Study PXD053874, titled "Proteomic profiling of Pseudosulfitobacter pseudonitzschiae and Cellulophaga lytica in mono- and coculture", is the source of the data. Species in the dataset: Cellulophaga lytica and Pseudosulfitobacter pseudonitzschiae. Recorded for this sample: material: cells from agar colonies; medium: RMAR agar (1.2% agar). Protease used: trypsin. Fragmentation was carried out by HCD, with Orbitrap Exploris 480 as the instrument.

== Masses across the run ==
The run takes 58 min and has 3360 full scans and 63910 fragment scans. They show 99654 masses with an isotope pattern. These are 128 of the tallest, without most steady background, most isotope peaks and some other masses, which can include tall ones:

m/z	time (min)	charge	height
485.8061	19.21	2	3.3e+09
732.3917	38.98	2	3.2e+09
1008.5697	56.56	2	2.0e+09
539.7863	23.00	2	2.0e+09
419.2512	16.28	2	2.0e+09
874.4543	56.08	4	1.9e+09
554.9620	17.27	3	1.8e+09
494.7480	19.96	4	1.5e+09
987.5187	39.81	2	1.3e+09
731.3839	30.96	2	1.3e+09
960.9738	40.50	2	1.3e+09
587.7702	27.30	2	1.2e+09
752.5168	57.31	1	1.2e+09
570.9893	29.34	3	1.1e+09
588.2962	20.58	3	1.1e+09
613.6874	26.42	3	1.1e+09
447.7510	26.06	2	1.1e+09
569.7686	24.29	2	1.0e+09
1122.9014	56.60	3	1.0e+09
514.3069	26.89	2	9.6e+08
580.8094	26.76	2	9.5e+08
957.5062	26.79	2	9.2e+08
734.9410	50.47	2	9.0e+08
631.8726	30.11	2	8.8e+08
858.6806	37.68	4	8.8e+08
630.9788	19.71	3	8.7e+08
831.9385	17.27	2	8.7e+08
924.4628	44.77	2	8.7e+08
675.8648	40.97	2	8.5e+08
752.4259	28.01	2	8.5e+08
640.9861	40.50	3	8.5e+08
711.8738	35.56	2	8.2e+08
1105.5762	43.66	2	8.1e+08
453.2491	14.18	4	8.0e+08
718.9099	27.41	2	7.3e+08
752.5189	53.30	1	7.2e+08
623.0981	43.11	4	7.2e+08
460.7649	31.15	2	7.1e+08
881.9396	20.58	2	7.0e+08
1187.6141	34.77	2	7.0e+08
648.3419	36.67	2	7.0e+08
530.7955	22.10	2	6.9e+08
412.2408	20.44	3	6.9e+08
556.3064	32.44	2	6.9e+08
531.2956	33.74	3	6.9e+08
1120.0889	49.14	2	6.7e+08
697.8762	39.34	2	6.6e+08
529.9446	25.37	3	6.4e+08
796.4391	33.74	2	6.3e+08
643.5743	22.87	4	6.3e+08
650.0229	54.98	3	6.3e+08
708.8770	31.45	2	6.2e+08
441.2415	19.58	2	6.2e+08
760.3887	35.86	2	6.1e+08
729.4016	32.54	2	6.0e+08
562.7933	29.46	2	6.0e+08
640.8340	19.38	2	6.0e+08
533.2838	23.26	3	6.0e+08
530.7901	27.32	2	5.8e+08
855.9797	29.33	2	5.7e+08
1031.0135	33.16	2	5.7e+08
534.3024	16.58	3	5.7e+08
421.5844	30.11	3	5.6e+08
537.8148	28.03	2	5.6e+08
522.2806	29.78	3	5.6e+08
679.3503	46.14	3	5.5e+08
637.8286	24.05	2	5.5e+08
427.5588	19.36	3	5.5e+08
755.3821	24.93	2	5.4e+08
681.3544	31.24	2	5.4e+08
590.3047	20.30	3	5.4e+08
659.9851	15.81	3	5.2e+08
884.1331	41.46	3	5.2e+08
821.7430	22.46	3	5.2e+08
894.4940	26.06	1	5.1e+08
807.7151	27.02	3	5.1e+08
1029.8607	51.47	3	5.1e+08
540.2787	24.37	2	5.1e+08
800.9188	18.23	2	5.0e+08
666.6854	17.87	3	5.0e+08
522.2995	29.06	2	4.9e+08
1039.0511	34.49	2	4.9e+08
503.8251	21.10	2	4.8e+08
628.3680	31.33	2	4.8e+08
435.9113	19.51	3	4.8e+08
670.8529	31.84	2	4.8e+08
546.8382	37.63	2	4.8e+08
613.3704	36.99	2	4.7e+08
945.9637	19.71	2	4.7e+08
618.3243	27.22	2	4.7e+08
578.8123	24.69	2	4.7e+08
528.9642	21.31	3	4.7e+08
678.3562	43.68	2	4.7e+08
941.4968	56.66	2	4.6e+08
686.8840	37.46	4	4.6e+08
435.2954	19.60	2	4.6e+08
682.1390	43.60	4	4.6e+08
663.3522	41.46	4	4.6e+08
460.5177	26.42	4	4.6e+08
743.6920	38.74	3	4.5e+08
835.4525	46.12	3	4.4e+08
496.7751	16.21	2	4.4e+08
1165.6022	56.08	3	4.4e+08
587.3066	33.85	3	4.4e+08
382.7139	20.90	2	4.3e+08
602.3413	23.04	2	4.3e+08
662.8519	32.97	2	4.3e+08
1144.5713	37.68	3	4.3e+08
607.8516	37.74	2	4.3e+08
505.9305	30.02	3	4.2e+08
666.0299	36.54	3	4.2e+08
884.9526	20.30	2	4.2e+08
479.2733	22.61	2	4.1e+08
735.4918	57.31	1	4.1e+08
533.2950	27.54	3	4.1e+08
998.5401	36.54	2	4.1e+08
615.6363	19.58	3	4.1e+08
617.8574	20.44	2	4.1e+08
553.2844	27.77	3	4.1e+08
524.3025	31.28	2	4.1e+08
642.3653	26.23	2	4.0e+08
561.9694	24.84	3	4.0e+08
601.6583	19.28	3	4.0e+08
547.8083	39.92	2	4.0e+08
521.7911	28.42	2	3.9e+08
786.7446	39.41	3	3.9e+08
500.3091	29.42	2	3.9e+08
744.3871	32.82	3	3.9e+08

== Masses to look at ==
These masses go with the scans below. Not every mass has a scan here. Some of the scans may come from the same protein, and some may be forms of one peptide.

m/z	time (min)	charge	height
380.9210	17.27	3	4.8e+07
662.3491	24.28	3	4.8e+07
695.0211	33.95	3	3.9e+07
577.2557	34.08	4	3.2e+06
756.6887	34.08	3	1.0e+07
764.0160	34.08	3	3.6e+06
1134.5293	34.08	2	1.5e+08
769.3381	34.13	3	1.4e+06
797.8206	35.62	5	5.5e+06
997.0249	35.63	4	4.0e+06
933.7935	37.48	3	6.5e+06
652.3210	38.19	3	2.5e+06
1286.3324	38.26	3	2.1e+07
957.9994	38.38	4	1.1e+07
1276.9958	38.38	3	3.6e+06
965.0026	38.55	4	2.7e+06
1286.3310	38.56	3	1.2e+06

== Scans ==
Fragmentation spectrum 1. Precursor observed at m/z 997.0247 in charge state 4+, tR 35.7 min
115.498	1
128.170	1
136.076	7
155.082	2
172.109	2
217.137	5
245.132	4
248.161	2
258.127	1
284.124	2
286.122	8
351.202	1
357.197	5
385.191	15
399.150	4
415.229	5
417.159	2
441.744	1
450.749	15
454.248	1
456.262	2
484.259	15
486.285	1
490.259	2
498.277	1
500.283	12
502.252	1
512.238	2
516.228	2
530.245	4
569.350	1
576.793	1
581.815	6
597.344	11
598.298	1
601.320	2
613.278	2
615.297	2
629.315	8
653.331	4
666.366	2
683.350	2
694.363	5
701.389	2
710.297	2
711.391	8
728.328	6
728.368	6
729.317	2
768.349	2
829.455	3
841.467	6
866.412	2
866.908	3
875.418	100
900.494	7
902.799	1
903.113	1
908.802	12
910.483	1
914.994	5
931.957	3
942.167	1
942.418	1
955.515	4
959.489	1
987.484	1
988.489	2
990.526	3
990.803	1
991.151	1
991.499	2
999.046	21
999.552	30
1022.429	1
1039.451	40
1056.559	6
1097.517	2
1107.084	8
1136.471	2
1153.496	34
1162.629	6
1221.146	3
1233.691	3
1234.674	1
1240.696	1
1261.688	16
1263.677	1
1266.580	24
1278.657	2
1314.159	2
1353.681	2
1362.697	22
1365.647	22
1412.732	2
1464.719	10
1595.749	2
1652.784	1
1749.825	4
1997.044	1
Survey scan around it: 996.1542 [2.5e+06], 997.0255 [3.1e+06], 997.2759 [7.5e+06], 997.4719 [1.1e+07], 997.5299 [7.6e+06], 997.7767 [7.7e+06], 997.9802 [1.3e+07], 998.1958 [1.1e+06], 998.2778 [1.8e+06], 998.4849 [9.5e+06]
Match: RGSITSVQAVYVPADDLTDPAPATTFAHLDATTVLSRK
Reliability: 90%
Explained peaks: 999.552 (b10), 1362.697 (y26 2+), 999.046 (y19 2+), 1261.688 (b12), 450.749 (b9 2+), 500.283 (b10 2+), 908.802 (y26 3+), 1107.084 (y21 2+), 900.494 (b9), 136.076 (imm(Y)), 1162.629 (b11), 581.815 (b11 2+), 1056.559 (y20 2+), 914.994 (y17 2+), 415.229 (b8 2+), 399.150 (int. PADD), 829.455 (b8), 1221.146 (y23 2+), 990.526 (y19-NH3 2+), 1233.691 (a12), 1412.732 (b14-NH3), 1278.657 (y24 2+), 1353.681 (y26-H2O 2+), 512.238 (int. PADDL), 1314.159 (y25 2+), 701.389 (b7), 284.124 (int. PAD), 666.366 (y19 3+), 441.744 (b9-H2O 2+), 498.277 (b5-NH3), 351.202 (b7 2+), 1240.696 (y11)

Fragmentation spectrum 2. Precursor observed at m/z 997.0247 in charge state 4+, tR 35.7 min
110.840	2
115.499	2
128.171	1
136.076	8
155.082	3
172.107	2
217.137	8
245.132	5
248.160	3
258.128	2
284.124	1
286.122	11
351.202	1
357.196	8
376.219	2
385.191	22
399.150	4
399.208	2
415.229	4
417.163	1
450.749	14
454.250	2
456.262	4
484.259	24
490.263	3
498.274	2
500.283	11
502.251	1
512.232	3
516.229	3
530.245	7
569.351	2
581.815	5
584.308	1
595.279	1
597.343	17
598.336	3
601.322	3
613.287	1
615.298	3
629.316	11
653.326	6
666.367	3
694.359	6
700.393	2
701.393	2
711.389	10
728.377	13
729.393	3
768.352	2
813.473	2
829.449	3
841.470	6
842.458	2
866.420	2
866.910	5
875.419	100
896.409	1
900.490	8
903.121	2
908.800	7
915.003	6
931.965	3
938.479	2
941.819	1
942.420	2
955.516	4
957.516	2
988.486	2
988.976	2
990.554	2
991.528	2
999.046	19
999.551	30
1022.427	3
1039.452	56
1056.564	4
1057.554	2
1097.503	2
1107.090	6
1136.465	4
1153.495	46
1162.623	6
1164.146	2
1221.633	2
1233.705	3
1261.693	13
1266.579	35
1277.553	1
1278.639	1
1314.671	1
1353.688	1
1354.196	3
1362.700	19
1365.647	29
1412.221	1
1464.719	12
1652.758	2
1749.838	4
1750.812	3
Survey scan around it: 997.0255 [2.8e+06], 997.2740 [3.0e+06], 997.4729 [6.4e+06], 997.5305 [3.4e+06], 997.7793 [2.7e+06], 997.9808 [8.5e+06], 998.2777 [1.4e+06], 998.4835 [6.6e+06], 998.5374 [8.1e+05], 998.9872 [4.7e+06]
The same precursor as scan 1 and at about the same time. Recurring here: scan 1's y17 2+, y19 2+, y19 3+, y20 2+, y21 2+, y24 2+, y26 2+ and y26 3+.
Match: RGSITSVQAVYVPADDLTDPAPATTFAHLDATTVLSRK
Reliability: 90%
Explained peaks: 999.551 (b10), 1362.700 (y26 2+), 999.046 (y19 2+), 450.749 (b9 2+), 1261.693 (b12), 500.283 (b10 2+), 136.076 (imm(Y)), 900.490 (b9), 908.800 (y26 3+), 1162.623 (b11), 1107.090 (y21 2+), 915.003 (y17 2+), 581.815 (b11 2+), 399.150 (int. PADD), 1056.564 (y20 2+), 415.229 (b8 2+), 1233.705 (a12), 1354.196 (y26-NH3 2+), 829.449 (b8), 666.367 (y19 3+), 512.232 (int. PADDL), 701.393 (b7), 990.554 (y9), 498.274 (b5-NH3), 941.819 (y27 3+), 613.287 (int. PADDLT), 351.202 (b7 2+), 1278.639 (y24 2+), 584.308 (b6-H2O), 1412.221 (y27 2+), 284.124 (int. PAD), 1353.688 (y26-H2O 2+)

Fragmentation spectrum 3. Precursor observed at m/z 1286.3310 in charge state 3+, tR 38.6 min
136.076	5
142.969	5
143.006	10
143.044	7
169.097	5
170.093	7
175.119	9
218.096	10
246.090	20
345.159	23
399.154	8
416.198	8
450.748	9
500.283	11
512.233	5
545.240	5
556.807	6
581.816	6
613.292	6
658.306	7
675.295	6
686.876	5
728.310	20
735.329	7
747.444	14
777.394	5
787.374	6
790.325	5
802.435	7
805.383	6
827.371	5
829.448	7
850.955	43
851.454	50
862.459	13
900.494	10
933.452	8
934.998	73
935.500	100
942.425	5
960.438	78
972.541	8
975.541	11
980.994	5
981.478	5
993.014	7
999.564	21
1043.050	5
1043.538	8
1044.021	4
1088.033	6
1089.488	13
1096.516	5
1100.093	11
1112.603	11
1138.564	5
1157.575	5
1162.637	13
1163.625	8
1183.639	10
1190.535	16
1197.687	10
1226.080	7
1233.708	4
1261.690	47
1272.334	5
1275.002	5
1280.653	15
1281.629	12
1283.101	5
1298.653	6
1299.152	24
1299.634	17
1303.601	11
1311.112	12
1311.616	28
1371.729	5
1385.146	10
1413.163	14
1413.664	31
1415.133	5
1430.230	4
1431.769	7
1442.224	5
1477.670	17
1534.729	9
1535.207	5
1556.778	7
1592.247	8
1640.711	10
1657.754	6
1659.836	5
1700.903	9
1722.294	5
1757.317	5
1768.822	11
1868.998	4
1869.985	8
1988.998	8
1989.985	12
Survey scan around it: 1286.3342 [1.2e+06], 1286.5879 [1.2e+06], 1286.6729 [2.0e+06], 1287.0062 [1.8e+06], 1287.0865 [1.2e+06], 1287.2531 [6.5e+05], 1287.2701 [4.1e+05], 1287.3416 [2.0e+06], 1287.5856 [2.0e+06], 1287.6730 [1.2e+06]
Relative to scan 1, this peptide measures about 128.10 Da lighter. The peaks in common include scan 1's b8, b9, b9 2+, b10, b10 2+, b11, b11 2+ and b12. Shifted by that mass, divided by the ion's charge: that scan's y11 to 1112.603 (y10 here), y17 2+ to 850.955 (y16 2+ here), y19 2+ to 934.998 (y18 2+ here), y21 2+ to 1043.050 (y20 2+ here), y26 2+ to 1298.653 (y25 2+ here).
Match: RGSITSVQAVYVPADDLTDPAPATTFAHLDATTVLSR
Reliability: 99%
Explained peaks: 935.500 (y18 2+ isotope), 934.998 (y18 2+), 851.454 (y16 2+ isotope), 1261.690 (b12), 850.955 (y16 2+), 999.564 (b10), 1280.653 (prec-NH3 3+), 747.444 (y7), 1162.637 (b11), 862.459 (y8), 1989.985 (b19 isotope), 1112.603 (y10), 975.541 (y9), 500.283 (b10 2+), 900.494 (b9), 1183.639 (y11), 175.119 (y1), 1700.903 (y16), 450.748 (b9 2+), 1988.998 (b19), 1043.538 (b20 2+), 399.154 (int. PADD), 802.435 (y15 2+), 829.448 (b8), 1431.769 (y13), 581.816 (b11 2+), 556.807 (y10 2+), 1298.653 (y25 2+), 1659.836 (b16), 512.233 (int. PADDL), 136.076 (imm(Y)), 1043.050 (y20 2+), 1868.998 (y18)

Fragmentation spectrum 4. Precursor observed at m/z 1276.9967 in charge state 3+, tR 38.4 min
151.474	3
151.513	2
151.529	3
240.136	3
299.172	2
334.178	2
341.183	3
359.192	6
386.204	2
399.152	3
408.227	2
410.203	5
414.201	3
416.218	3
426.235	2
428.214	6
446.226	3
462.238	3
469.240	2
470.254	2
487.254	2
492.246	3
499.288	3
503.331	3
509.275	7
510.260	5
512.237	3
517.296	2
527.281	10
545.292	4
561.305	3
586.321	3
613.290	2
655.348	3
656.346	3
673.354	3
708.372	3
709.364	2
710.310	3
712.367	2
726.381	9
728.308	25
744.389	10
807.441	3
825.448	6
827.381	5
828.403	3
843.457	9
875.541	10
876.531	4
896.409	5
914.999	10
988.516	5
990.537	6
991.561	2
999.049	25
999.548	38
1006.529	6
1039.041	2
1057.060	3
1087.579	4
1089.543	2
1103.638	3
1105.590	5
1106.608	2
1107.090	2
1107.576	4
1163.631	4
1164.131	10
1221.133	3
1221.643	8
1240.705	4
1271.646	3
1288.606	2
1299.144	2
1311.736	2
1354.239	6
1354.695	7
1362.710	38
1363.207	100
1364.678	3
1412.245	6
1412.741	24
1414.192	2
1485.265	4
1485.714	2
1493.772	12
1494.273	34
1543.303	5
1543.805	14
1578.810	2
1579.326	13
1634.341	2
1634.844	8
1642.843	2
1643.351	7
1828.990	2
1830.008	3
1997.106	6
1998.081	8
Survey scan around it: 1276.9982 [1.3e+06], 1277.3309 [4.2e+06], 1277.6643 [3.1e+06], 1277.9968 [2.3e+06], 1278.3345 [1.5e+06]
Compared with scan 1, this peptide measures about 156.10 Da lighter. The peaks in common include scan 1's y11, y17 2+, y19 2+, y21 2+, y23 2+ and y26 2+. Moved by the same mass: that scan's b7 to 545.292 (b6 here), b8 to 673.354 (b7 here), b9 to 744.389 (b8 here), b10 to 843.457 (b9 here), b11 to 1006.529 (b10 here).
Match: GSITSVQAVYVPADDLTDPAPATTFAHLDATTVLSRK
Reliability: 99%
Explained peaks: 1363.207 (y26 2+ isotope), 1362.710 (y26 2+), 999.548 (y19 2+ isotope), 1494.273 (y28 2+ isotope), 999.049 (y19 2+), 1543.805 (y29 2+ isotope), 1493.772 (y28 2+), 527.281 (b6-H2O), 744.389 (b8), 875.541 (y8), 1164.131 (y22 2+ isotope), 914.999 (y17 2+), 726.381 (b8-H2O), 843.457 (b9), 1634.844 (y31-NH3 2+ isotope), 1221.643 (y23 2+ isotope), 1643.351 (y31 2+ isotope), 428.214 (b5-H2O), 825.448 (b9-H2O), 1412.245 (y27 2+), 359.192 (b4), 990.537 (y19-NH3 2+), 1006.529 (b10), 1997.106 (y19), 988.516 (b10-H2O), 1105.590 (b11), 1543.303 (y29 2+), 1163.631 (y22 2+), 1240.705 (y11), 1485.265 (y28-NH3 2+), 545.292 (b6), 1087.579 (b11-H2O), 399.152 (int. PADD), 240.136 (b3-H2O), 512.237 (int. PADDL), 1221.133 (y23 2+), 446.226 (b5), 341.183 (b4-H2O), 503.331 (y4), 1830.008 (y17 isotope), 673.354 (b7), 1103.638 (y10), 462.238 (int. QAVY), 655.348 (b7-H2O), 416.218 (int. TSVQ), 386.204 (int. SVQA), 299.172 (int. VQA), 1634.341 (y31-NH3 2+), 1107.090 (y21 2+), 1485.714 (b15-H2O), 334.178 (int. AVY), 1642.843 (y31 2+), 1578.810 (y30 2+), 1828.990 (y17), 1311.736 (y12), 517.296 (a6)

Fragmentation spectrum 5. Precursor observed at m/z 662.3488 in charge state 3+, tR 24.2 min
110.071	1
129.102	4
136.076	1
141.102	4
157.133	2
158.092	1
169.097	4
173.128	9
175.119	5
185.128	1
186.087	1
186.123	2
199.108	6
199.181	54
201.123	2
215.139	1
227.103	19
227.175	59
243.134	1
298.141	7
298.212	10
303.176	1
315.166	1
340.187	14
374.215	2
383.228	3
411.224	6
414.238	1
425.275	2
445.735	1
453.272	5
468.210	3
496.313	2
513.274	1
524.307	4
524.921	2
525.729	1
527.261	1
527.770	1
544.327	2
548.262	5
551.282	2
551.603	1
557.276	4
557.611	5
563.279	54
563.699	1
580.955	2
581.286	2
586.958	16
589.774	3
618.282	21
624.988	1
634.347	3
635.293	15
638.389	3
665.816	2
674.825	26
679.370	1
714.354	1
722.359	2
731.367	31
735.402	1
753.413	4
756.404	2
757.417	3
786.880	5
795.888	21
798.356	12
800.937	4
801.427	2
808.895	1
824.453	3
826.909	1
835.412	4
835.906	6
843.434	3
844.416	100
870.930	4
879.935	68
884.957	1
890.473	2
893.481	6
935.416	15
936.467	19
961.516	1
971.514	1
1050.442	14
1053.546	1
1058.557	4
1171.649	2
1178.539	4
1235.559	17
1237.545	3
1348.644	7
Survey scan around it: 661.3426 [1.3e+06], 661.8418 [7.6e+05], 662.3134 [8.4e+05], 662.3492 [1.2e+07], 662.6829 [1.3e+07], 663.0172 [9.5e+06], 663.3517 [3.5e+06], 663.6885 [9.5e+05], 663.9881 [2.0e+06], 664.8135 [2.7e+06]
Match: ILAPEILGKDHYSC[+71.0371]AQR
Reliability: 90%
Explained peaks: 844.416 (y14 2+), 879.935 (y15 2+), 227.175 (b2), 563.279 (y14 3+), 199.181 (a2), 731.367 (y12 2+), 674.825 (y11 2+), 795.888 (y13 2+), 618.282 (y10 2+), 227.103 (int. PE), 936.467 (y16 2+), 1235.559 (y10), 586.958 (y15 3+), 635.293 (y5), 935.416 (y7), 1050.442 (y8), 340.187 (int. PEI), 798.356 (y6), 298.212 (b3), 298.141 (int. APE), 1348.644 (y11), 199.108 (int. PE-CO), 411.224 (int. LAPE), 835.906 (y14-NH3 2+), 175.119 (y1), 786.880 (y13-H2O 2+), 548.262 (y4), 453.272 (int. PEIL), 835.412 (y14-H2O 2+), 524.307 (b5), 870.930 (y15-H2O 2+), 169.097 (int. AP), 141.102 (int. AP-CO), 1178.539 (y9), 468.210 (y7 2+), 589.774 (y9 2+), 638.389 (int. PEILGK), 496.313 (a5), 665.816 (y11-H2O 2+), 157.133 (int. LA-CO), 722.359 (y12-H2O 2+), 186.123 (int. GK), 374.215 (y3), 185.128 (int. LA), 243.134 (int. EI), 215.139 (int. EI-CO), 110.071 (imm(H)), 414.238 (int. LGKD), 525.729 (y8 2+), 136.076 (imm(Y)), 303.176 (y2), 158.092 (y1-NH3)

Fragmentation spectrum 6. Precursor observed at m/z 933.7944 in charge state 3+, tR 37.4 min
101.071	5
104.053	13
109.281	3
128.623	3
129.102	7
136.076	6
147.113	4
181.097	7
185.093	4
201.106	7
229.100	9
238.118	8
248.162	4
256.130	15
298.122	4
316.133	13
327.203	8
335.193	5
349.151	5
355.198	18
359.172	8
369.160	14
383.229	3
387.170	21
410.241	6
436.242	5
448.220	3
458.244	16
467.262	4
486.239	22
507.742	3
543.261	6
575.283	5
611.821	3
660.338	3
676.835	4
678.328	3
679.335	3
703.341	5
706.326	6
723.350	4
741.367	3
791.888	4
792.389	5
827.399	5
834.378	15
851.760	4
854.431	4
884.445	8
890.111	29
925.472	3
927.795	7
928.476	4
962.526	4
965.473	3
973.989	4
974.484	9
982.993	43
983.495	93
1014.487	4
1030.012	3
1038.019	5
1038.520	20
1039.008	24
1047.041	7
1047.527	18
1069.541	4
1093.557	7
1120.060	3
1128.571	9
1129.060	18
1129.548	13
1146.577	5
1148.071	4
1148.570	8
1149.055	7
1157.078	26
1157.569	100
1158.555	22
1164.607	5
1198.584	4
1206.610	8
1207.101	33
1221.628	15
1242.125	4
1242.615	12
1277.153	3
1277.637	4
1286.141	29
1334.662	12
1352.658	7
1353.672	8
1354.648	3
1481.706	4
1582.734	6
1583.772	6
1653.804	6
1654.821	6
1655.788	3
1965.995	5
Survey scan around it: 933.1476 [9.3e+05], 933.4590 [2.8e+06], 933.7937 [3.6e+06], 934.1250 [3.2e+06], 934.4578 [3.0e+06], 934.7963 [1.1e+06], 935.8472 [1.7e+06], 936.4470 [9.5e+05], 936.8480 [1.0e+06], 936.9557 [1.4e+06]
Match: MPSAVGYQPTLATEMGAMQERITSTK via the M+1 peak
Reliability: 98%
Explained peaks: 983.495 (y18 2+ isotope), 982.993 (y18 2+), 1157.078 (y21 2+), 486.239 (b5), 387.170 (b4), 1038.520 (y19-NH3 2+), 355.198 (int. PSAV), 458.244 (a5), 834.378 (b8), 256.130 (int. PSA), 1221.628 (y11), 369.160 (b4-H2O), 316.133 (b3), 104.053 (imm(M)), 1334.662 (y12-H2O), 974.484 (y18-NH3 2+), 1128.571 (y20 2+), 229.100 (b2), 238.118 (int. PSA-H2O), 359.172 (a4), 1148.570 (y21-NH3 2+), 1206.610 (y22 2+), 1353.672 (y12 isotope), 1093.557 (y9), 927.795 (prec-NH3 3+), 1352.658 (y12), 1047.041 (y19 2+), 129.102 (y1-H2O), 201.106 (a2), 1582.734 (y14), 1654.821 (y15 isotope), 706.326 (b7), 136.076 (imm(Y)), 1653.804 (y15), 543.261 (b6), 792.389 (y14 2+ isotope), 436.242 (y4), 349.151 (int. GYQ), 335.193 (y3), 827.399 (y15 2+), 1038.019 (y19-H2O 2+), 1164.607 (y10), 101.071 (imm(Q)), 575.283 (int. PSAVGY), 1146.577 (y10-H2O), 1242.125 (y23 2+), 1481.706 (y13), 248.162 (y2), 962.526 (y8), 1014.487 (b10-H2O), 791.888 (y14 2+), 147.113 (y1), 676.835 (y12 2+), 973.989 (y18-H2O 2+), 298.122 (b3-H2O), 1198.584 (b12-H2O), 1148.071 (y21-H2O 2+), 448.220 (int. VGYQ), 1120.060 (y20-NH3 2+), 741.367 (y13 2+), 925.472 (y17-H2O 2+), 679.335 (a7 isotope), 383.229 (int. PTLA), 678.328 (a7)

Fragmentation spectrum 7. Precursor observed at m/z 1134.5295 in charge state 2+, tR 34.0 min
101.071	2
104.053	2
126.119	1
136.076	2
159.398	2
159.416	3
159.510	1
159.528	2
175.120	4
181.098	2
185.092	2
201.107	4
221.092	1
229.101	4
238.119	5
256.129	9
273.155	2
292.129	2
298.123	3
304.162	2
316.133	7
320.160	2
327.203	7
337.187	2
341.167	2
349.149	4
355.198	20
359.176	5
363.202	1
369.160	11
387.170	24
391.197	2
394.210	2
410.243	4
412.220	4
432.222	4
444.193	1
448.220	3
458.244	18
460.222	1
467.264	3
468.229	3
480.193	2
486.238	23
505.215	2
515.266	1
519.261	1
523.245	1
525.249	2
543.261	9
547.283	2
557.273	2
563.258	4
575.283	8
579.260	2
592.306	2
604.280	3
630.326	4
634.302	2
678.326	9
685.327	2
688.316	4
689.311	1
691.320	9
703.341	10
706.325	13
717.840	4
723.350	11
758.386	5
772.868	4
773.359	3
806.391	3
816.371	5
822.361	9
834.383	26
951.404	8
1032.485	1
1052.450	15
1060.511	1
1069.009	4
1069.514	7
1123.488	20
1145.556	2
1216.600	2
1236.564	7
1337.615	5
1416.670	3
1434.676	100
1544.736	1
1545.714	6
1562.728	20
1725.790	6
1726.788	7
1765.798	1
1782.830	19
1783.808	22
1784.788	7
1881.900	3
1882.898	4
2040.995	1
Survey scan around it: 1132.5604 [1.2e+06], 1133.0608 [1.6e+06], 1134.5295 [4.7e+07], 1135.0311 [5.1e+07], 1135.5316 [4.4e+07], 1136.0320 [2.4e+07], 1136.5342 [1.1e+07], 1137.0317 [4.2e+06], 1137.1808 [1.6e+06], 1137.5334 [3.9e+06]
Match: MPSAVGYQPTLATEMGAMQER
Reliability: 99%
Explained peaks: 1434.676 (y13), 834.383 (b8), 387.170 (b4), 486.238 (b5), 1123.488 (y10), 355.198 (int. PSAV), 1562.728 (y14), 1782.830 (y16), 458.244 (a5), 1052.450 (y9), 706.325 (b7), 369.160 (b4-H2O), 822.361 (y7), 691.320 (y6), 678.326 (a7), 256.129 (int. PSA), 543.261 (b6), 951.404 (y8), 575.283 (int. PSAVGY), 1726.788 (y15 isotope), 1069.514 (y20 2+ isotope), 1236.564 (y11), 316.133 (b3), 1725.790 (y15), 1545.714 (y14-NH3), 238.119 (int. PSA-H2O), 1337.615 (y12), 359.176 (a4), 816.371 (b8-H2O), 412.220 (int. PSAVG), 175.120 (y1), 349.149 (int. GYQ), 229.101 (b2), 1069.009 (y20 2+), 717.840 (y13 2+), 1882.898 (y17 isotope), 563.258 (y4), 688.316 (b7-H2O), 772.868 (y14-H2O 2+), 432.222 (y3), 201.107 (a2), 773.359 (y14-NH3 2+), 448.220 (int. VGYQ), 1416.670 (y13-H2O), 298.123 (b3-H2O), 806.391 (a8), 468.229 (b5-H2O), 1881.900 (y17), 104.053 (imm(M)), 304.162 (y2), 1216.600 (b12), 1145.556 (b11), 320.160 (int. VGY), 136.076 (imm(Y)), 634.302 (y5), 391.197 (int. AVGY), 185.092 (int. PS), 525.249 (b6-H2O), 292.129 (int. YQ), 101.071 (imm(Q)), 515.266 (a6), 1544.736 (y14-H2O), 221.092 (int. GY), 1032.485 (b10), 1765.798 (y16-NH3)

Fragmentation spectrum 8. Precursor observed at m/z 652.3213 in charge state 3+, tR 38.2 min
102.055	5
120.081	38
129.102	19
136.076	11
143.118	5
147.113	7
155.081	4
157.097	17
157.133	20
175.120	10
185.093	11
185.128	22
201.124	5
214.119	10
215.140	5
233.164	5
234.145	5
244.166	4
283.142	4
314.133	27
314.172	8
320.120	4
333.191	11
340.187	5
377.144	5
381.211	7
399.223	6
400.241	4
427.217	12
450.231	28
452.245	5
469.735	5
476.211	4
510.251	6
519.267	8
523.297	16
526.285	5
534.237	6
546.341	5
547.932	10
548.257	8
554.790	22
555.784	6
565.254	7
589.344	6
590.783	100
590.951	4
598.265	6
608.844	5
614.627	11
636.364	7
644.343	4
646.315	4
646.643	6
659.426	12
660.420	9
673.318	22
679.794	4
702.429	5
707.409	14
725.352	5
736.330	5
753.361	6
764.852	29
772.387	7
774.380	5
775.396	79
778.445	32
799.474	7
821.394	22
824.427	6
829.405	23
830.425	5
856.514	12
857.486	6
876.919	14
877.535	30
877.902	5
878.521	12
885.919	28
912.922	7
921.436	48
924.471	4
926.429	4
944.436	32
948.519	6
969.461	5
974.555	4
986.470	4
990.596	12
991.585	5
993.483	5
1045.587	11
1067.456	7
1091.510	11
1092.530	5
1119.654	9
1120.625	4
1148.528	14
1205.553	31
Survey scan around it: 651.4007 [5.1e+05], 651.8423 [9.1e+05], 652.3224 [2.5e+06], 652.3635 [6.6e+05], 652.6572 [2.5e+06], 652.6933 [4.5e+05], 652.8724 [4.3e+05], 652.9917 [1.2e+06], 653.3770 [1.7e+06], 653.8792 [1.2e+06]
Match: IAELGIYPAVDPLDSTSR + a calcium ion in place of two protons (+37.947 Da) (site open)
Reliability: 90%
Explained peaks: 775.396 (y7), 921.436 (y17 2+), 764.852 (y14 2+), 450.231 (y4), 885.919 (y16 2+), 185.128 (b2), 821.394 (y15 2+), 157.133 (a2), 876.919 (y16-H2O 2+), 614.627 (y17 3+), 136.076 (imm(Y)), 547.932 (y15 3+), 175.120 (y1), 314.172 (b3), 565.254 (y5), 912.922 (y17-NH3 2+), 598.265 (y11 2+), 646.643 (prec-NH3 3+), 857.486 (b8), 102.055 (imm(E)), 736.330 (y13 2+), 646.315 (prec-H2O 3+), 679.794 (y12 2+)

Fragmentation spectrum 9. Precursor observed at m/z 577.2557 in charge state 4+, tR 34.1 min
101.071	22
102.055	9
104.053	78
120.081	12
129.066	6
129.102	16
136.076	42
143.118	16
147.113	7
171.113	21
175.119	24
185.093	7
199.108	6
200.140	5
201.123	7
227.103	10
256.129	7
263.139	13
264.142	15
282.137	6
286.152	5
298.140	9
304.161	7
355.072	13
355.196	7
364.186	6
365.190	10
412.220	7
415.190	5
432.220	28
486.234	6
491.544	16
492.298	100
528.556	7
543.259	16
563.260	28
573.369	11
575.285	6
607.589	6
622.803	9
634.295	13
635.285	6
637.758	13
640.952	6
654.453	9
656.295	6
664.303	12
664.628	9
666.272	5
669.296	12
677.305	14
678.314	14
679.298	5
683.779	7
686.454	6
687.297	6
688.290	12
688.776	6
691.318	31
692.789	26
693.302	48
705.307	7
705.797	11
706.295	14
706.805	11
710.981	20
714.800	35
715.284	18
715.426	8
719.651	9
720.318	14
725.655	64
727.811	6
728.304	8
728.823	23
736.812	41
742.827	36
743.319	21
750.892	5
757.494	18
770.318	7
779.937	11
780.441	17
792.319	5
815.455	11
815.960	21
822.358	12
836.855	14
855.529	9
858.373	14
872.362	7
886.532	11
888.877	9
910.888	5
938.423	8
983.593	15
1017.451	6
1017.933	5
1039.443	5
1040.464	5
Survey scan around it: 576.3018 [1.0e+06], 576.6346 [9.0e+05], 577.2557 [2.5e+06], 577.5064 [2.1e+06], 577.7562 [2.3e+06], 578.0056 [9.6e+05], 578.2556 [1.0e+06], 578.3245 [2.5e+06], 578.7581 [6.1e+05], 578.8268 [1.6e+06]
Relative to scan 7, this peptide measures about 37.95 Da heavier. Recurring here: that scan's b6, y1, y2, y3, y4, y5, y6 and y7. Shifted by that mass, divided by the ion's charge: scan 7's y13 2+ to 736.812.
Match: MPSAVGYQPTLATEMGAMQER, carrying a calcium ion in place of two protons (+37.947 Da) at an undetermined site
Reliability: 90%
Explained peaks: 104.053 (imm(M)), 136.076 (imm(Y)), 736.812 (y13 2+), 691.318 (y6), 563.260 (y4), 432.220 (y3), 175.119 (y1), 101.071 (imm(Q)), 543.259 (b6), 634.295 (y5), 637.758 (y11 2+), 688.290 (y12 2+), 822.358 (y7), 102.055 (imm(E)), 728.304 (y13-NH3 2+), 256.129 (int. PSA), 304.161 (y2), 355.196 (int. PSAV), 412.220 (int. PSAVG), 727.811 (y13-H2O 2+), 575.285 (int. PSAVGY), 282.137 (y4 2+), 486.234 (b5), 1039.443 (y19 2+), 910.888 (y16 2+), 286.152 (y2-H2O), 415.190 (y3-NH3), 792.319 (y14-NH3 2+)

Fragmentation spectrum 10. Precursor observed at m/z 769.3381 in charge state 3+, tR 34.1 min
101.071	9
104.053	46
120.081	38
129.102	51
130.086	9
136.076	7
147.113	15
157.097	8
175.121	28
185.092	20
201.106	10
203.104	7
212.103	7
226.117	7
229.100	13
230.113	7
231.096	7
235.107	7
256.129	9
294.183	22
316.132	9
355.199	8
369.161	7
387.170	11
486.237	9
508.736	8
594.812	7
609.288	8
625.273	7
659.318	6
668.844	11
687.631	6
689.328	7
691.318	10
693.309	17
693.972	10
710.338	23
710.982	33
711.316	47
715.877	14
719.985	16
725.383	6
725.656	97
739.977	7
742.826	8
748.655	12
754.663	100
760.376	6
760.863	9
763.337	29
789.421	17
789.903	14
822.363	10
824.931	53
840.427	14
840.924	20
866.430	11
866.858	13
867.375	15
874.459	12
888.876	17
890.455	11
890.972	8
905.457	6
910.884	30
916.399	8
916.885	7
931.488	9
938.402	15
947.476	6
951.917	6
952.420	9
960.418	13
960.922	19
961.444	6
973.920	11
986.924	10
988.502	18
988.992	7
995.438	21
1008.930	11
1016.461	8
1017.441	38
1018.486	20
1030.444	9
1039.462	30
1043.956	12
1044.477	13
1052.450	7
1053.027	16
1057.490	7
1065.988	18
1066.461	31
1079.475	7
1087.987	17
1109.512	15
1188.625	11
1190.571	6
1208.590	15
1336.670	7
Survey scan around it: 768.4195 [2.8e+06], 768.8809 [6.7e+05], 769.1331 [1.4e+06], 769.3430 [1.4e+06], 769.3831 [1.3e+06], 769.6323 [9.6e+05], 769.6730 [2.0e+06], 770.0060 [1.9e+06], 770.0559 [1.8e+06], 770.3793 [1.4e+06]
Match: MPSAVGYQPTLATEMGAMQER plus a calcium ion in place of two protons (+37.947 Da), site not determined
Reliability: 40%
Explained peaks: 725.656 (y20 3+), 104.053 (imm(M)), 910.884 (y16 2+), 1039.462 (y19 2+), 763.337 (prec-H2O 3+), 175.121 (y1), 960.922 (y17 2+ isotope), 693.309 (y19 3+), 1087.987 (y20 2+), 960.418 (y17 2+), 229.100 (b2), 387.170 (b4), 986.924 (y18-H2O 2+), 691.318 (y6), 822.363 (y7), 201.106 (a2), 316.132 (b3), 486.237 (b5), 101.071 (imm(Q)), 1030.444 (y19-H2O 2+), 952.420 (y17-NH3 2+ isotope), 1079.475 (y20-NH3 2+), 136.076 (imm(Y)), 369.161 (b4-H2O), 951.917 (y17-NH3 2+)

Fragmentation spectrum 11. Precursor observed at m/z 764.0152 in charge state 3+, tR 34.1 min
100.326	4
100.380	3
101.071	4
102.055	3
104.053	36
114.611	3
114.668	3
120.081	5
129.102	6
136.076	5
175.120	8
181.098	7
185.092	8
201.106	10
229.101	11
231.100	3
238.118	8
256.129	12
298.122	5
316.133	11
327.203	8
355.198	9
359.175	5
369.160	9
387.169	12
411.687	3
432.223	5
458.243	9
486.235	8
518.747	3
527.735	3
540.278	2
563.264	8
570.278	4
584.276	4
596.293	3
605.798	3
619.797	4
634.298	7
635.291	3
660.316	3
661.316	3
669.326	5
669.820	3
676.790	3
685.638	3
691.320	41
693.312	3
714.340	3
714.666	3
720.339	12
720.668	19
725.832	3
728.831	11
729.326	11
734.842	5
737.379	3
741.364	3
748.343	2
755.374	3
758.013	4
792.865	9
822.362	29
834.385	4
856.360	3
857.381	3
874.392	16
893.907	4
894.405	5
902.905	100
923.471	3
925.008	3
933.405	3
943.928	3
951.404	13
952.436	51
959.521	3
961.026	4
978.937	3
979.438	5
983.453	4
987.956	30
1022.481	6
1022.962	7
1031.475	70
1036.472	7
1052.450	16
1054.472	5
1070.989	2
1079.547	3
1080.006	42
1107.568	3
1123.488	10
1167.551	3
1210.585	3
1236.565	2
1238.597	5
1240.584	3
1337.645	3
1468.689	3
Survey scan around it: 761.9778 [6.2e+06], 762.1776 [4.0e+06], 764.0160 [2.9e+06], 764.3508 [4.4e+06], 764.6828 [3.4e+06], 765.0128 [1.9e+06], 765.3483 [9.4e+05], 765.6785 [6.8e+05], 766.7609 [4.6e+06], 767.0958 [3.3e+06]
Match: none found

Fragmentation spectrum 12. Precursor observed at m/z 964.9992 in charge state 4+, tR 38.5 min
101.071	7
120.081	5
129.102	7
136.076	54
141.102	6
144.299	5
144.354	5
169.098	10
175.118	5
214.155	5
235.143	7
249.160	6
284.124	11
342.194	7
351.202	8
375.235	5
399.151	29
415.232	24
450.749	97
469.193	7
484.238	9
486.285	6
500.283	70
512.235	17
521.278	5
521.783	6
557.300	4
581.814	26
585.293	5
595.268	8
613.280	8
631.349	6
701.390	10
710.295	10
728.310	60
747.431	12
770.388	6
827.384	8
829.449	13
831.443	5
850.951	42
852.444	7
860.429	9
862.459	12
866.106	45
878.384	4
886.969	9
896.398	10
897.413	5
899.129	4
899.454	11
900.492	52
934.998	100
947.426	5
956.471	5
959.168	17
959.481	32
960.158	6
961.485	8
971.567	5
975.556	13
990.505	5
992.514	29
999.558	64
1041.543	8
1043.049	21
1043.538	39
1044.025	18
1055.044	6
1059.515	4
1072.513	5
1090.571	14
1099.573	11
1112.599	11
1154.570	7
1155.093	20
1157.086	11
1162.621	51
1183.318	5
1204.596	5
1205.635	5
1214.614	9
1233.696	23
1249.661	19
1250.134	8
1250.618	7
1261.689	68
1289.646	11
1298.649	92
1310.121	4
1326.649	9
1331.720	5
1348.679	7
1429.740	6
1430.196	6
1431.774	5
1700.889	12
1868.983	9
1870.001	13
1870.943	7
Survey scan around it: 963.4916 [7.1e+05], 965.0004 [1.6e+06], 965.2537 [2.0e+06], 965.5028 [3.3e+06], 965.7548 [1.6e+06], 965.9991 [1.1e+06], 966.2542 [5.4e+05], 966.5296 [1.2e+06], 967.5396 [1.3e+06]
Same neutral mass as scan 3, in a different charge state and at about the same time. Shared peaks include that scan's y10, y13, y16, y16 2+, y18, y18 2+, y20 2+ and y25 2+.
Match: RGSITSVQAVYVPADDLTDPAPATTFAHLDATTVLSR
Reliability: 99%
Explained peaks: 934.998 (y18 2+), 450.749 (b9 2+), 1298.649 (y25 2+), 500.283 (b10 2+), 1261.689 (b12), 999.558 (b10), 136.076 (imm(Y)), 900.492 (b9), 1162.621 (b11), 866.106 (y25 3+), 850.951 (y16 2+), 1043.538 (b20 2+), 399.151 (int. PADD), 992.514 (y19 2+), 581.814 (b11 2+), 415.232 (b8 2+), 1233.696 (a12), 1043.049 (y20 2+), 512.235 (int. PADDL), 1090.571 (y21-H2O 2+), 1870.001 (y18 isotope), 829.449 (b8), 975.556 (y9), 862.459 (y8), 1700.889 (y16), 747.431 (y7), 284.124 (int. PAD), 1112.599 (y10), 1099.573 (y21 2+), 1157.086 (y22 2+), 1289.646 (y25-H2O 2+), 169.098 (int. PA), 701.390 (b7), 1214.614 (y23 2+), 1868.983 (y18), 886.969 (b17 2+), 613.280 (int. PADDLT), 1250.134 (y24 2+), 351.202 (b7 2+), 961.485 (b28 3+), 342.194 (b7-H2O 2+), 101.071 (imm(Q)), 1154.570 (b23-NH3 2+), 631.349 (b12 2+), 1429.740 (y27 2+), 141.102 (int. PA-CO), 971.567 (a10), 375.235 (y3), 585.293 (b6-NH3), 1204.596 (b24-H2O 2+), 1431.774 (y13), 120.081 (imm(F)), 175.118 (y1), 899.129 (y26 3+)

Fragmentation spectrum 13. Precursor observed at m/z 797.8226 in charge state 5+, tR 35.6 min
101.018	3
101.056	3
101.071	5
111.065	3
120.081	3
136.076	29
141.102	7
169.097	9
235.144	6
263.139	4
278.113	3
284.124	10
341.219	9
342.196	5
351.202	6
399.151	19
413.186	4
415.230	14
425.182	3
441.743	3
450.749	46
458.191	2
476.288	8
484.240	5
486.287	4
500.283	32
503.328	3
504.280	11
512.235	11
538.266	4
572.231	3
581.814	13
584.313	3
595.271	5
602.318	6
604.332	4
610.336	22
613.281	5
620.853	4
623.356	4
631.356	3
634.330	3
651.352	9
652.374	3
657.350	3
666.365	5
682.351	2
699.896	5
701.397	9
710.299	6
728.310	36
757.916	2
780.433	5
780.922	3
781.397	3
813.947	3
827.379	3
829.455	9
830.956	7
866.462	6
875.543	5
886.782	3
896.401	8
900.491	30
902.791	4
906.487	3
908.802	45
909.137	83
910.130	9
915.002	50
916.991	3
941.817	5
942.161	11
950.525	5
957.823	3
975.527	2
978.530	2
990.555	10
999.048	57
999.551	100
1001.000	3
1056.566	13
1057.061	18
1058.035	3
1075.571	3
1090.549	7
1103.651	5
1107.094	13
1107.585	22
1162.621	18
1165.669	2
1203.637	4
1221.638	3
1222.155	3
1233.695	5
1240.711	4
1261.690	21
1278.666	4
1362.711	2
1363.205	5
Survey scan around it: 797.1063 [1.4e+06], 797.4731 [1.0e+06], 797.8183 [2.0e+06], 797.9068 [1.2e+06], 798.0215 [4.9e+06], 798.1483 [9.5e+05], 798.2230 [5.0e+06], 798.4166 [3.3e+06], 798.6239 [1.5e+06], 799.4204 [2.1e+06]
Same neutral mass as scan 1, in a different charge state and at about the same time. Recurring here: scan 1's y17 2+, y19 2+, y19 3+, y20 2+, y21 2+, y24 2+, y26 2+ and y26 3+.
Match: RGSITSVQAVYVPADDLTDPAPATTFAHLDATTVLSRK
Reliability: 99%
Explained peaks: 999.551 (b10), 909.137 (y26 3+ isotope), 999.048 (y19 2+), 915.002 (y17 2+), 450.749 (b9 2+), 908.802 (y26 3+), 500.283 (b10 2+), 900.491 (b9), 136.076 (imm(Y)), 610.336 (y17 3+), 1261.690 (b12), 399.151 (int. PADD), 1057.061 (y20 2+ isotope), 1162.621 (b11), 415.230 (b8 2+), 581.814 (b11 2+), 1056.566 (y20 2+), 1107.094 (y21 2+), 512.235 (int. PADDL), 990.555 (y9), 284.124 (int. PAD), 829.455 (b8), 701.397 (b7), 169.097 (int. PA), 141.102 (int. PA-CO), 830.956 (y15 2+), 866.462 (y16 2+), 351.202 (b7 2+), 602.318 (b6), 235.144 (int. VY-CO), 666.365 (y19 3+), 613.281 (int. PADDLT), 1363.205 (y26 2+ isotope), 1233.695 (a12), 950.525 (y18 2+), 342.196 (b7-H2O 2+), 780.433 (y14 2+), 101.071 (imm(Q)), 941.817 (y27 3+), 1103.651 (y10), 875.543 (y8), 1278.666 (y24 2+), 1240.711 (y11), 620.853 (y11 2+), 263.139 (int. VY), 584.313 (b6-H2O), 503.328 (y4), 631.356 (b12 2+), 120.081 (imm(F)), 906.487 (y17-NH3 2+), 441.743 (b9-H2O 2+), 1362.711 (y26 2+)

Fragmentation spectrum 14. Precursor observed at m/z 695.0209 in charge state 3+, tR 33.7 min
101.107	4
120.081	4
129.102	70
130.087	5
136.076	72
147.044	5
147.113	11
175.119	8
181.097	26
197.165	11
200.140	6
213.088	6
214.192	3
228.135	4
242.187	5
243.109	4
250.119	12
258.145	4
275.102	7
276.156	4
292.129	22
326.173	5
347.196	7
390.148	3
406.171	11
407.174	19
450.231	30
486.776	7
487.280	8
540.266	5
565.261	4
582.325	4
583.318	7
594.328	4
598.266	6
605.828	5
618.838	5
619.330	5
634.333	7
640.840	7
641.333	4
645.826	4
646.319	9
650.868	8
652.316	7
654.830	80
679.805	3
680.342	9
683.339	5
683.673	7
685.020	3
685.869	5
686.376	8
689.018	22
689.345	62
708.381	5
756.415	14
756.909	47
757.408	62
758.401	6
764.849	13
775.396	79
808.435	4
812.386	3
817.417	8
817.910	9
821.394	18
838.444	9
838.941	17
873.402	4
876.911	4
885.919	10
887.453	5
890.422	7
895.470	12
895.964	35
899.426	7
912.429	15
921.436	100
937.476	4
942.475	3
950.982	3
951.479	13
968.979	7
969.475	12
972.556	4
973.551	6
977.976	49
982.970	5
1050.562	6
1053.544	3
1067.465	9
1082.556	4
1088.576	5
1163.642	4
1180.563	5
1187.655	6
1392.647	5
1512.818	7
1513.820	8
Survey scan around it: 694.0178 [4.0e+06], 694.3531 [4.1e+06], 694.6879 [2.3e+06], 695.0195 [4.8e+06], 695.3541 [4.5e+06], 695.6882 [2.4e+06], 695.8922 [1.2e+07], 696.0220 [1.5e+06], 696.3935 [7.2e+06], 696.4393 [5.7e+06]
Relative to scan 8, the neutral mass is about 128.10 Da heavier. Shared peaks include that scan's y5, y7, y11 2+, y12 2+, y14 2+, y15 2+, y16 2+ and y17 2+.
Match: KIAELGIYPAVDPLDSTSR and a calcium ion in place of two protons (+37.947 Da), position not fixed by the fragments
Reliability: 90%
Explained peaks: 921.436 (y17 2+), 654.830 (b12 2+), 775.396 (y7), 136.076 (imm(Y)), 689.345 (prec-NH3 3+), 977.976 (y18 2+), 450.231 (y4), 689.018 (prec-H2O 3+), 821.394 (y15 2+), 912.429 (y17-H2O 2+), 764.849 (y14 2+), 969.475 (y18-H2O 2+ isotope), 885.919 (y16 2+), 646.319 (b12-NH3 2+), 175.119 (y1), 817.417 (b15 2+), 968.979 (y18-H2O 2+), 652.316 (y18 3+), 598.266 (y11 2+), 326.173 (int. PLD), 242.187 (b2), 101.107 (a1), 876.911 (y16-H2O 2+), 565.261 (y5), 645.826 (b12-H2O 2+), 214.192 (a2), 812.386 (y15-H2O 2+), 679.805 (y12 2+)

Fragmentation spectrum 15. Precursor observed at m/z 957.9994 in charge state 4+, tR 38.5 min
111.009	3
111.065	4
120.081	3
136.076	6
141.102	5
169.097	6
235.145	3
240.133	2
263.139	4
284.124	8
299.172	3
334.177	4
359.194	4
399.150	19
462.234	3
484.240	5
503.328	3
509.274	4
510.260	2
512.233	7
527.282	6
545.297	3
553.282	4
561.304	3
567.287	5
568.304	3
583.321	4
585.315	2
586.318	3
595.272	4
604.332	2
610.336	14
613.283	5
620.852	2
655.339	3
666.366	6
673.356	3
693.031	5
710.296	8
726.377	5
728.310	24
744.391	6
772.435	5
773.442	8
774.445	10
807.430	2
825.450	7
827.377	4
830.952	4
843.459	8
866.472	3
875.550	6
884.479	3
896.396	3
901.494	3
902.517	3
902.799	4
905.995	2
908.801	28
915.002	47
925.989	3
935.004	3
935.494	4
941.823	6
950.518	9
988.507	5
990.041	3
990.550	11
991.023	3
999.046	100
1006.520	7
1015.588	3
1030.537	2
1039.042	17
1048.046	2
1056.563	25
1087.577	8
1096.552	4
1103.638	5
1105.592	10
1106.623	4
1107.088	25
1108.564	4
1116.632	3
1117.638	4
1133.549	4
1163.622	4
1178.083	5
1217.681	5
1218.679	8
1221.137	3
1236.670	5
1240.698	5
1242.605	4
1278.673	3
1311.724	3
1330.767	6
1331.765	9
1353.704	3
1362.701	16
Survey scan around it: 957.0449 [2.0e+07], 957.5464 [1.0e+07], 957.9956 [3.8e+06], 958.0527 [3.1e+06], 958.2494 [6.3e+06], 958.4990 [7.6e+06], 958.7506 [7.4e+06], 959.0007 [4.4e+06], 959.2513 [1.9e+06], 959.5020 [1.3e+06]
Same neutral mass as scan 4, in a different charge state and at about the same time. The peaks in common include that scan's y11, y12, y17 2+, y19 2+, y21 2+, y22 2+, y23 2+ and y26 2+.
Match: GSITSVQAVYVPADDLTDPAPATTFAHLDATTVLSRK
Reliability: 99%
Explained peaks: 999.046 (y19 2+), 915.002 (y17 2+), 908.801 (y26 3+), 1107.088 (y21 2+), 1056.563 (y20 2+), 399.150 (int. PADD), 1362.701 (y26 2+), 610.336 (y17 3+), 990.550 (y9), 1105.592 (b11), 950.518 (y18 2+), 843.459 (b9), 284.124 (int. PAD), 1087.577 (b11-H2O), 1006.520 (b10), 825.450 (b9-H2O), 512.233 (int. PADDL), 941.823 (y27 3+), 666.366 (y19 3+), 136.076 (imm(Y)), 744.391 (b8), 527.282 (b6-H2O), 169.097 (int. PA), 726.377 (b8-H2O), 1240.698 (y11), 613.283 (int. PADDLT), 141.102 (int. PA-CO), 1103.638 (y10), 988.507 (b10-H2O), 830.952 (y15 2+), 359.194 (b4), 1163.622 (y22 2+), 263.139 (int. VY), 334.177 (int. AVY), 866.472 (y16 2+), 545.297 (b6), 299.172 (int. VQA), 990.041 (y19-H2O 2+), 1353.704 (y26-H2O 2+), 503.328 (y4), 462.234 (int. QAVY), 1311.724 (y12), 1221.137 (y23 2+), 120.081 (imm(F)), 673.356 (b7), 235.145 (int. VY-CO), 1278.673 (y24 2+), 655.339 (b7-H2O), 240.133 (b3-H2O), 620.852 (y11 2+), 1048.046 (y20-NH3 2+), 905.995 (y17-H2O 2+)

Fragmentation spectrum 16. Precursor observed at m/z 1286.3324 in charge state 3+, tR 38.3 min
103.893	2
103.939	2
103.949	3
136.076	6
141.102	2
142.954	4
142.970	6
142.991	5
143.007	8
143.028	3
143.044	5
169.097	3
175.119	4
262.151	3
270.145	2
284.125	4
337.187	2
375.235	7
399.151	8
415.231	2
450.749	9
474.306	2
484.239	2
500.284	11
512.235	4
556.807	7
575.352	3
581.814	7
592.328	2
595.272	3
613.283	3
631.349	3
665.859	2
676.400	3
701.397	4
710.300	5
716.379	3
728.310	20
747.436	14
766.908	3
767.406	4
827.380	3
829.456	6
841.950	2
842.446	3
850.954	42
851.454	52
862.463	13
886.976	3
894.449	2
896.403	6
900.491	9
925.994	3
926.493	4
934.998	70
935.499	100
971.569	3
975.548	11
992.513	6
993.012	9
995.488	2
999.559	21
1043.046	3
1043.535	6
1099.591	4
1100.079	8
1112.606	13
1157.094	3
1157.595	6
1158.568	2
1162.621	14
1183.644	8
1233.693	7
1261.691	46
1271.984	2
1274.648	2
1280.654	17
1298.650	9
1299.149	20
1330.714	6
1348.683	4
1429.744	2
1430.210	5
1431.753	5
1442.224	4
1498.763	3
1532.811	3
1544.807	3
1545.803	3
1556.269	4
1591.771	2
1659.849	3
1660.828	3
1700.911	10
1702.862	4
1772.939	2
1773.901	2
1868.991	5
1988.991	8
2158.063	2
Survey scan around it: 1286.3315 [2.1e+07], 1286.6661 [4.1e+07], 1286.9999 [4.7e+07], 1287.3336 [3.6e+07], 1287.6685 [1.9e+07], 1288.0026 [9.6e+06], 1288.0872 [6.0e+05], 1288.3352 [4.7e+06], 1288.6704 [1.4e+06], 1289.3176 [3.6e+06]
Same precursor as scan 3 and at about the same time. Recurring here: that scan's y10 2+, y11, y13, y16, y16 2+, y18, y18 2+ and y25 2+.
Match: RGSITSVQAVYVPADDLTDPAPATTFAHLDATTVLSR
Reliability: 99%
Explained peaks: 935.499 (y18 2+ isotope), 934.998 (y18 2+), 851.454 (y16 2+ isotope), 1261.691 (b12), 850.954 (y16 2+), 999.559 (b10), 1299.149 (y25 2+ isotope), 1280.654 (prec-NH3 3+), 1162.621 (b11), 747.436 (y7), 1112.606 (y10), 862.463 (y8), 500.284 (b10 2+), 975.548 (y9), 1700.911 (y16), 993.012 (y19 2+ isotope), 450.749 (b9 2+), 1298.650 (y25 2+), 900.491 (b9), 1183.644 (y11), 399.151 (int. PADD), 1988.991 (b19), 581.814 (b11 2+), 556.807 (y10 2+), 375.235 (y3), 1233.693 (a12), 136.076 (imm(Y)), 1157.595 (y22 2+ isotope), 992.513 (y19 2+), 1043.535 (b20 2+), 829.456 (b8), 1330.714 (y12), 1431.753 (y13), 1868.991 (y18), 926.493 (y18-NH3 2+), 512.235 (int. PADDL), 701.397 (b7), 175.119 (y1), 767.406 (y14 2+ isotope), 284.125 (int. PAD), 262.151 (y2), 575.352 (y5), 676.400 (y6), 1157.094 (y22 2+), 766.908 (y14 2+), 613.283 (int. PADDLT), 1532.811 (y14), 842.446 (y16-NH3 2+), 1659.849 (b16), 1545.803 (b15 isotope), 169.097 (int. PA), 1544.807 (b15), 925.994 (y18-H2O 2+), 631.349 (b12 2+), 716.379 (y13 2+), 971.569 (a10), 665.859 (y12 2+), 474.306 (y4), 592.328 (y11 2+), 841.950 (y16-H2O 2+), 337.187 (int. PAPA), 270.145 (int. PAT), 415.231 (b8 2+), 141.102 (int. PA-CO)

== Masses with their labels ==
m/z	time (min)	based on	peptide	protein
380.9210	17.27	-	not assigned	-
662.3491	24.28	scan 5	ILAPEILGKDHYSC[+71.0371]AQR	atpD
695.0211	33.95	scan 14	KIAELGIYPAVDPLDSTSR with a calcium ion in place of two protons (+37.947 Da); the site is not settled	atpD
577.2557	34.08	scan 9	MPSAVGYQPTLATEMGAMQER + a calcium ion in place of two protons (+37.947 Da) (site open)	atpD
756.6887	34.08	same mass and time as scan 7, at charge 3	MPSAVGYQPTLATEMGAMQER	atpD
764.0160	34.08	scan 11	not assigned	-
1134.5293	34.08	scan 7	MPSAVGYQPTLATEMGAMQER	atpD
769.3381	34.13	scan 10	MPSAVGYQPTLATEMGAMQER + a calcium ion in place of two protons (+37.947 Da) (site open) (only a guess)	atpD, if the peptide is right
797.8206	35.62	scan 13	RGSITSVQAVYVPADDLTDPAPATTFAHLDATTVLSRK	atpD
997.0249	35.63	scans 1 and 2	RGSITSVQAVYVPADDLTDPAPATTFAHLDATTVLSRK	atpD
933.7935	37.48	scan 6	MPSAVGYQPTLATEMGAMQERITSTK via the M+1 peak	atpD
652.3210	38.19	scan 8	IAELGIYPAVDPLDSTSR with a calcium ion in place of two protons (+37.947 Da); the site is not settled	atpD
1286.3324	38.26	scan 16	RGSITSVQAVYVPADDLTDPAPATTFAHLDATTVLSR	atpD
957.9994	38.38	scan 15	GSITSVQAVYVPADDLTDPAPATTFAHLDATTVLSRK	atpD
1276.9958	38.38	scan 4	GSITSVQAVYVPADDLTDPAPATTFAHLDATTVLSRK	atpD
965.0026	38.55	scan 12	RGSITSVQAVYVPADDLTDPAPATTFAHLDATTVLSR	atpD
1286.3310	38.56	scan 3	RGSITSVQAVYVPADDLTDPAPATTFAHLDATTVLSR	atpD

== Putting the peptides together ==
- Scans 1, 2, 3, 4, 5, 6, 7, 8, 9, 12, 13, 14, 15 and 16: 8 peptides of ATP synthase subunit beta (atpD, F0RER9). These scans cover residues 300-398 of its 502 residues. Scan 10 may belong here too.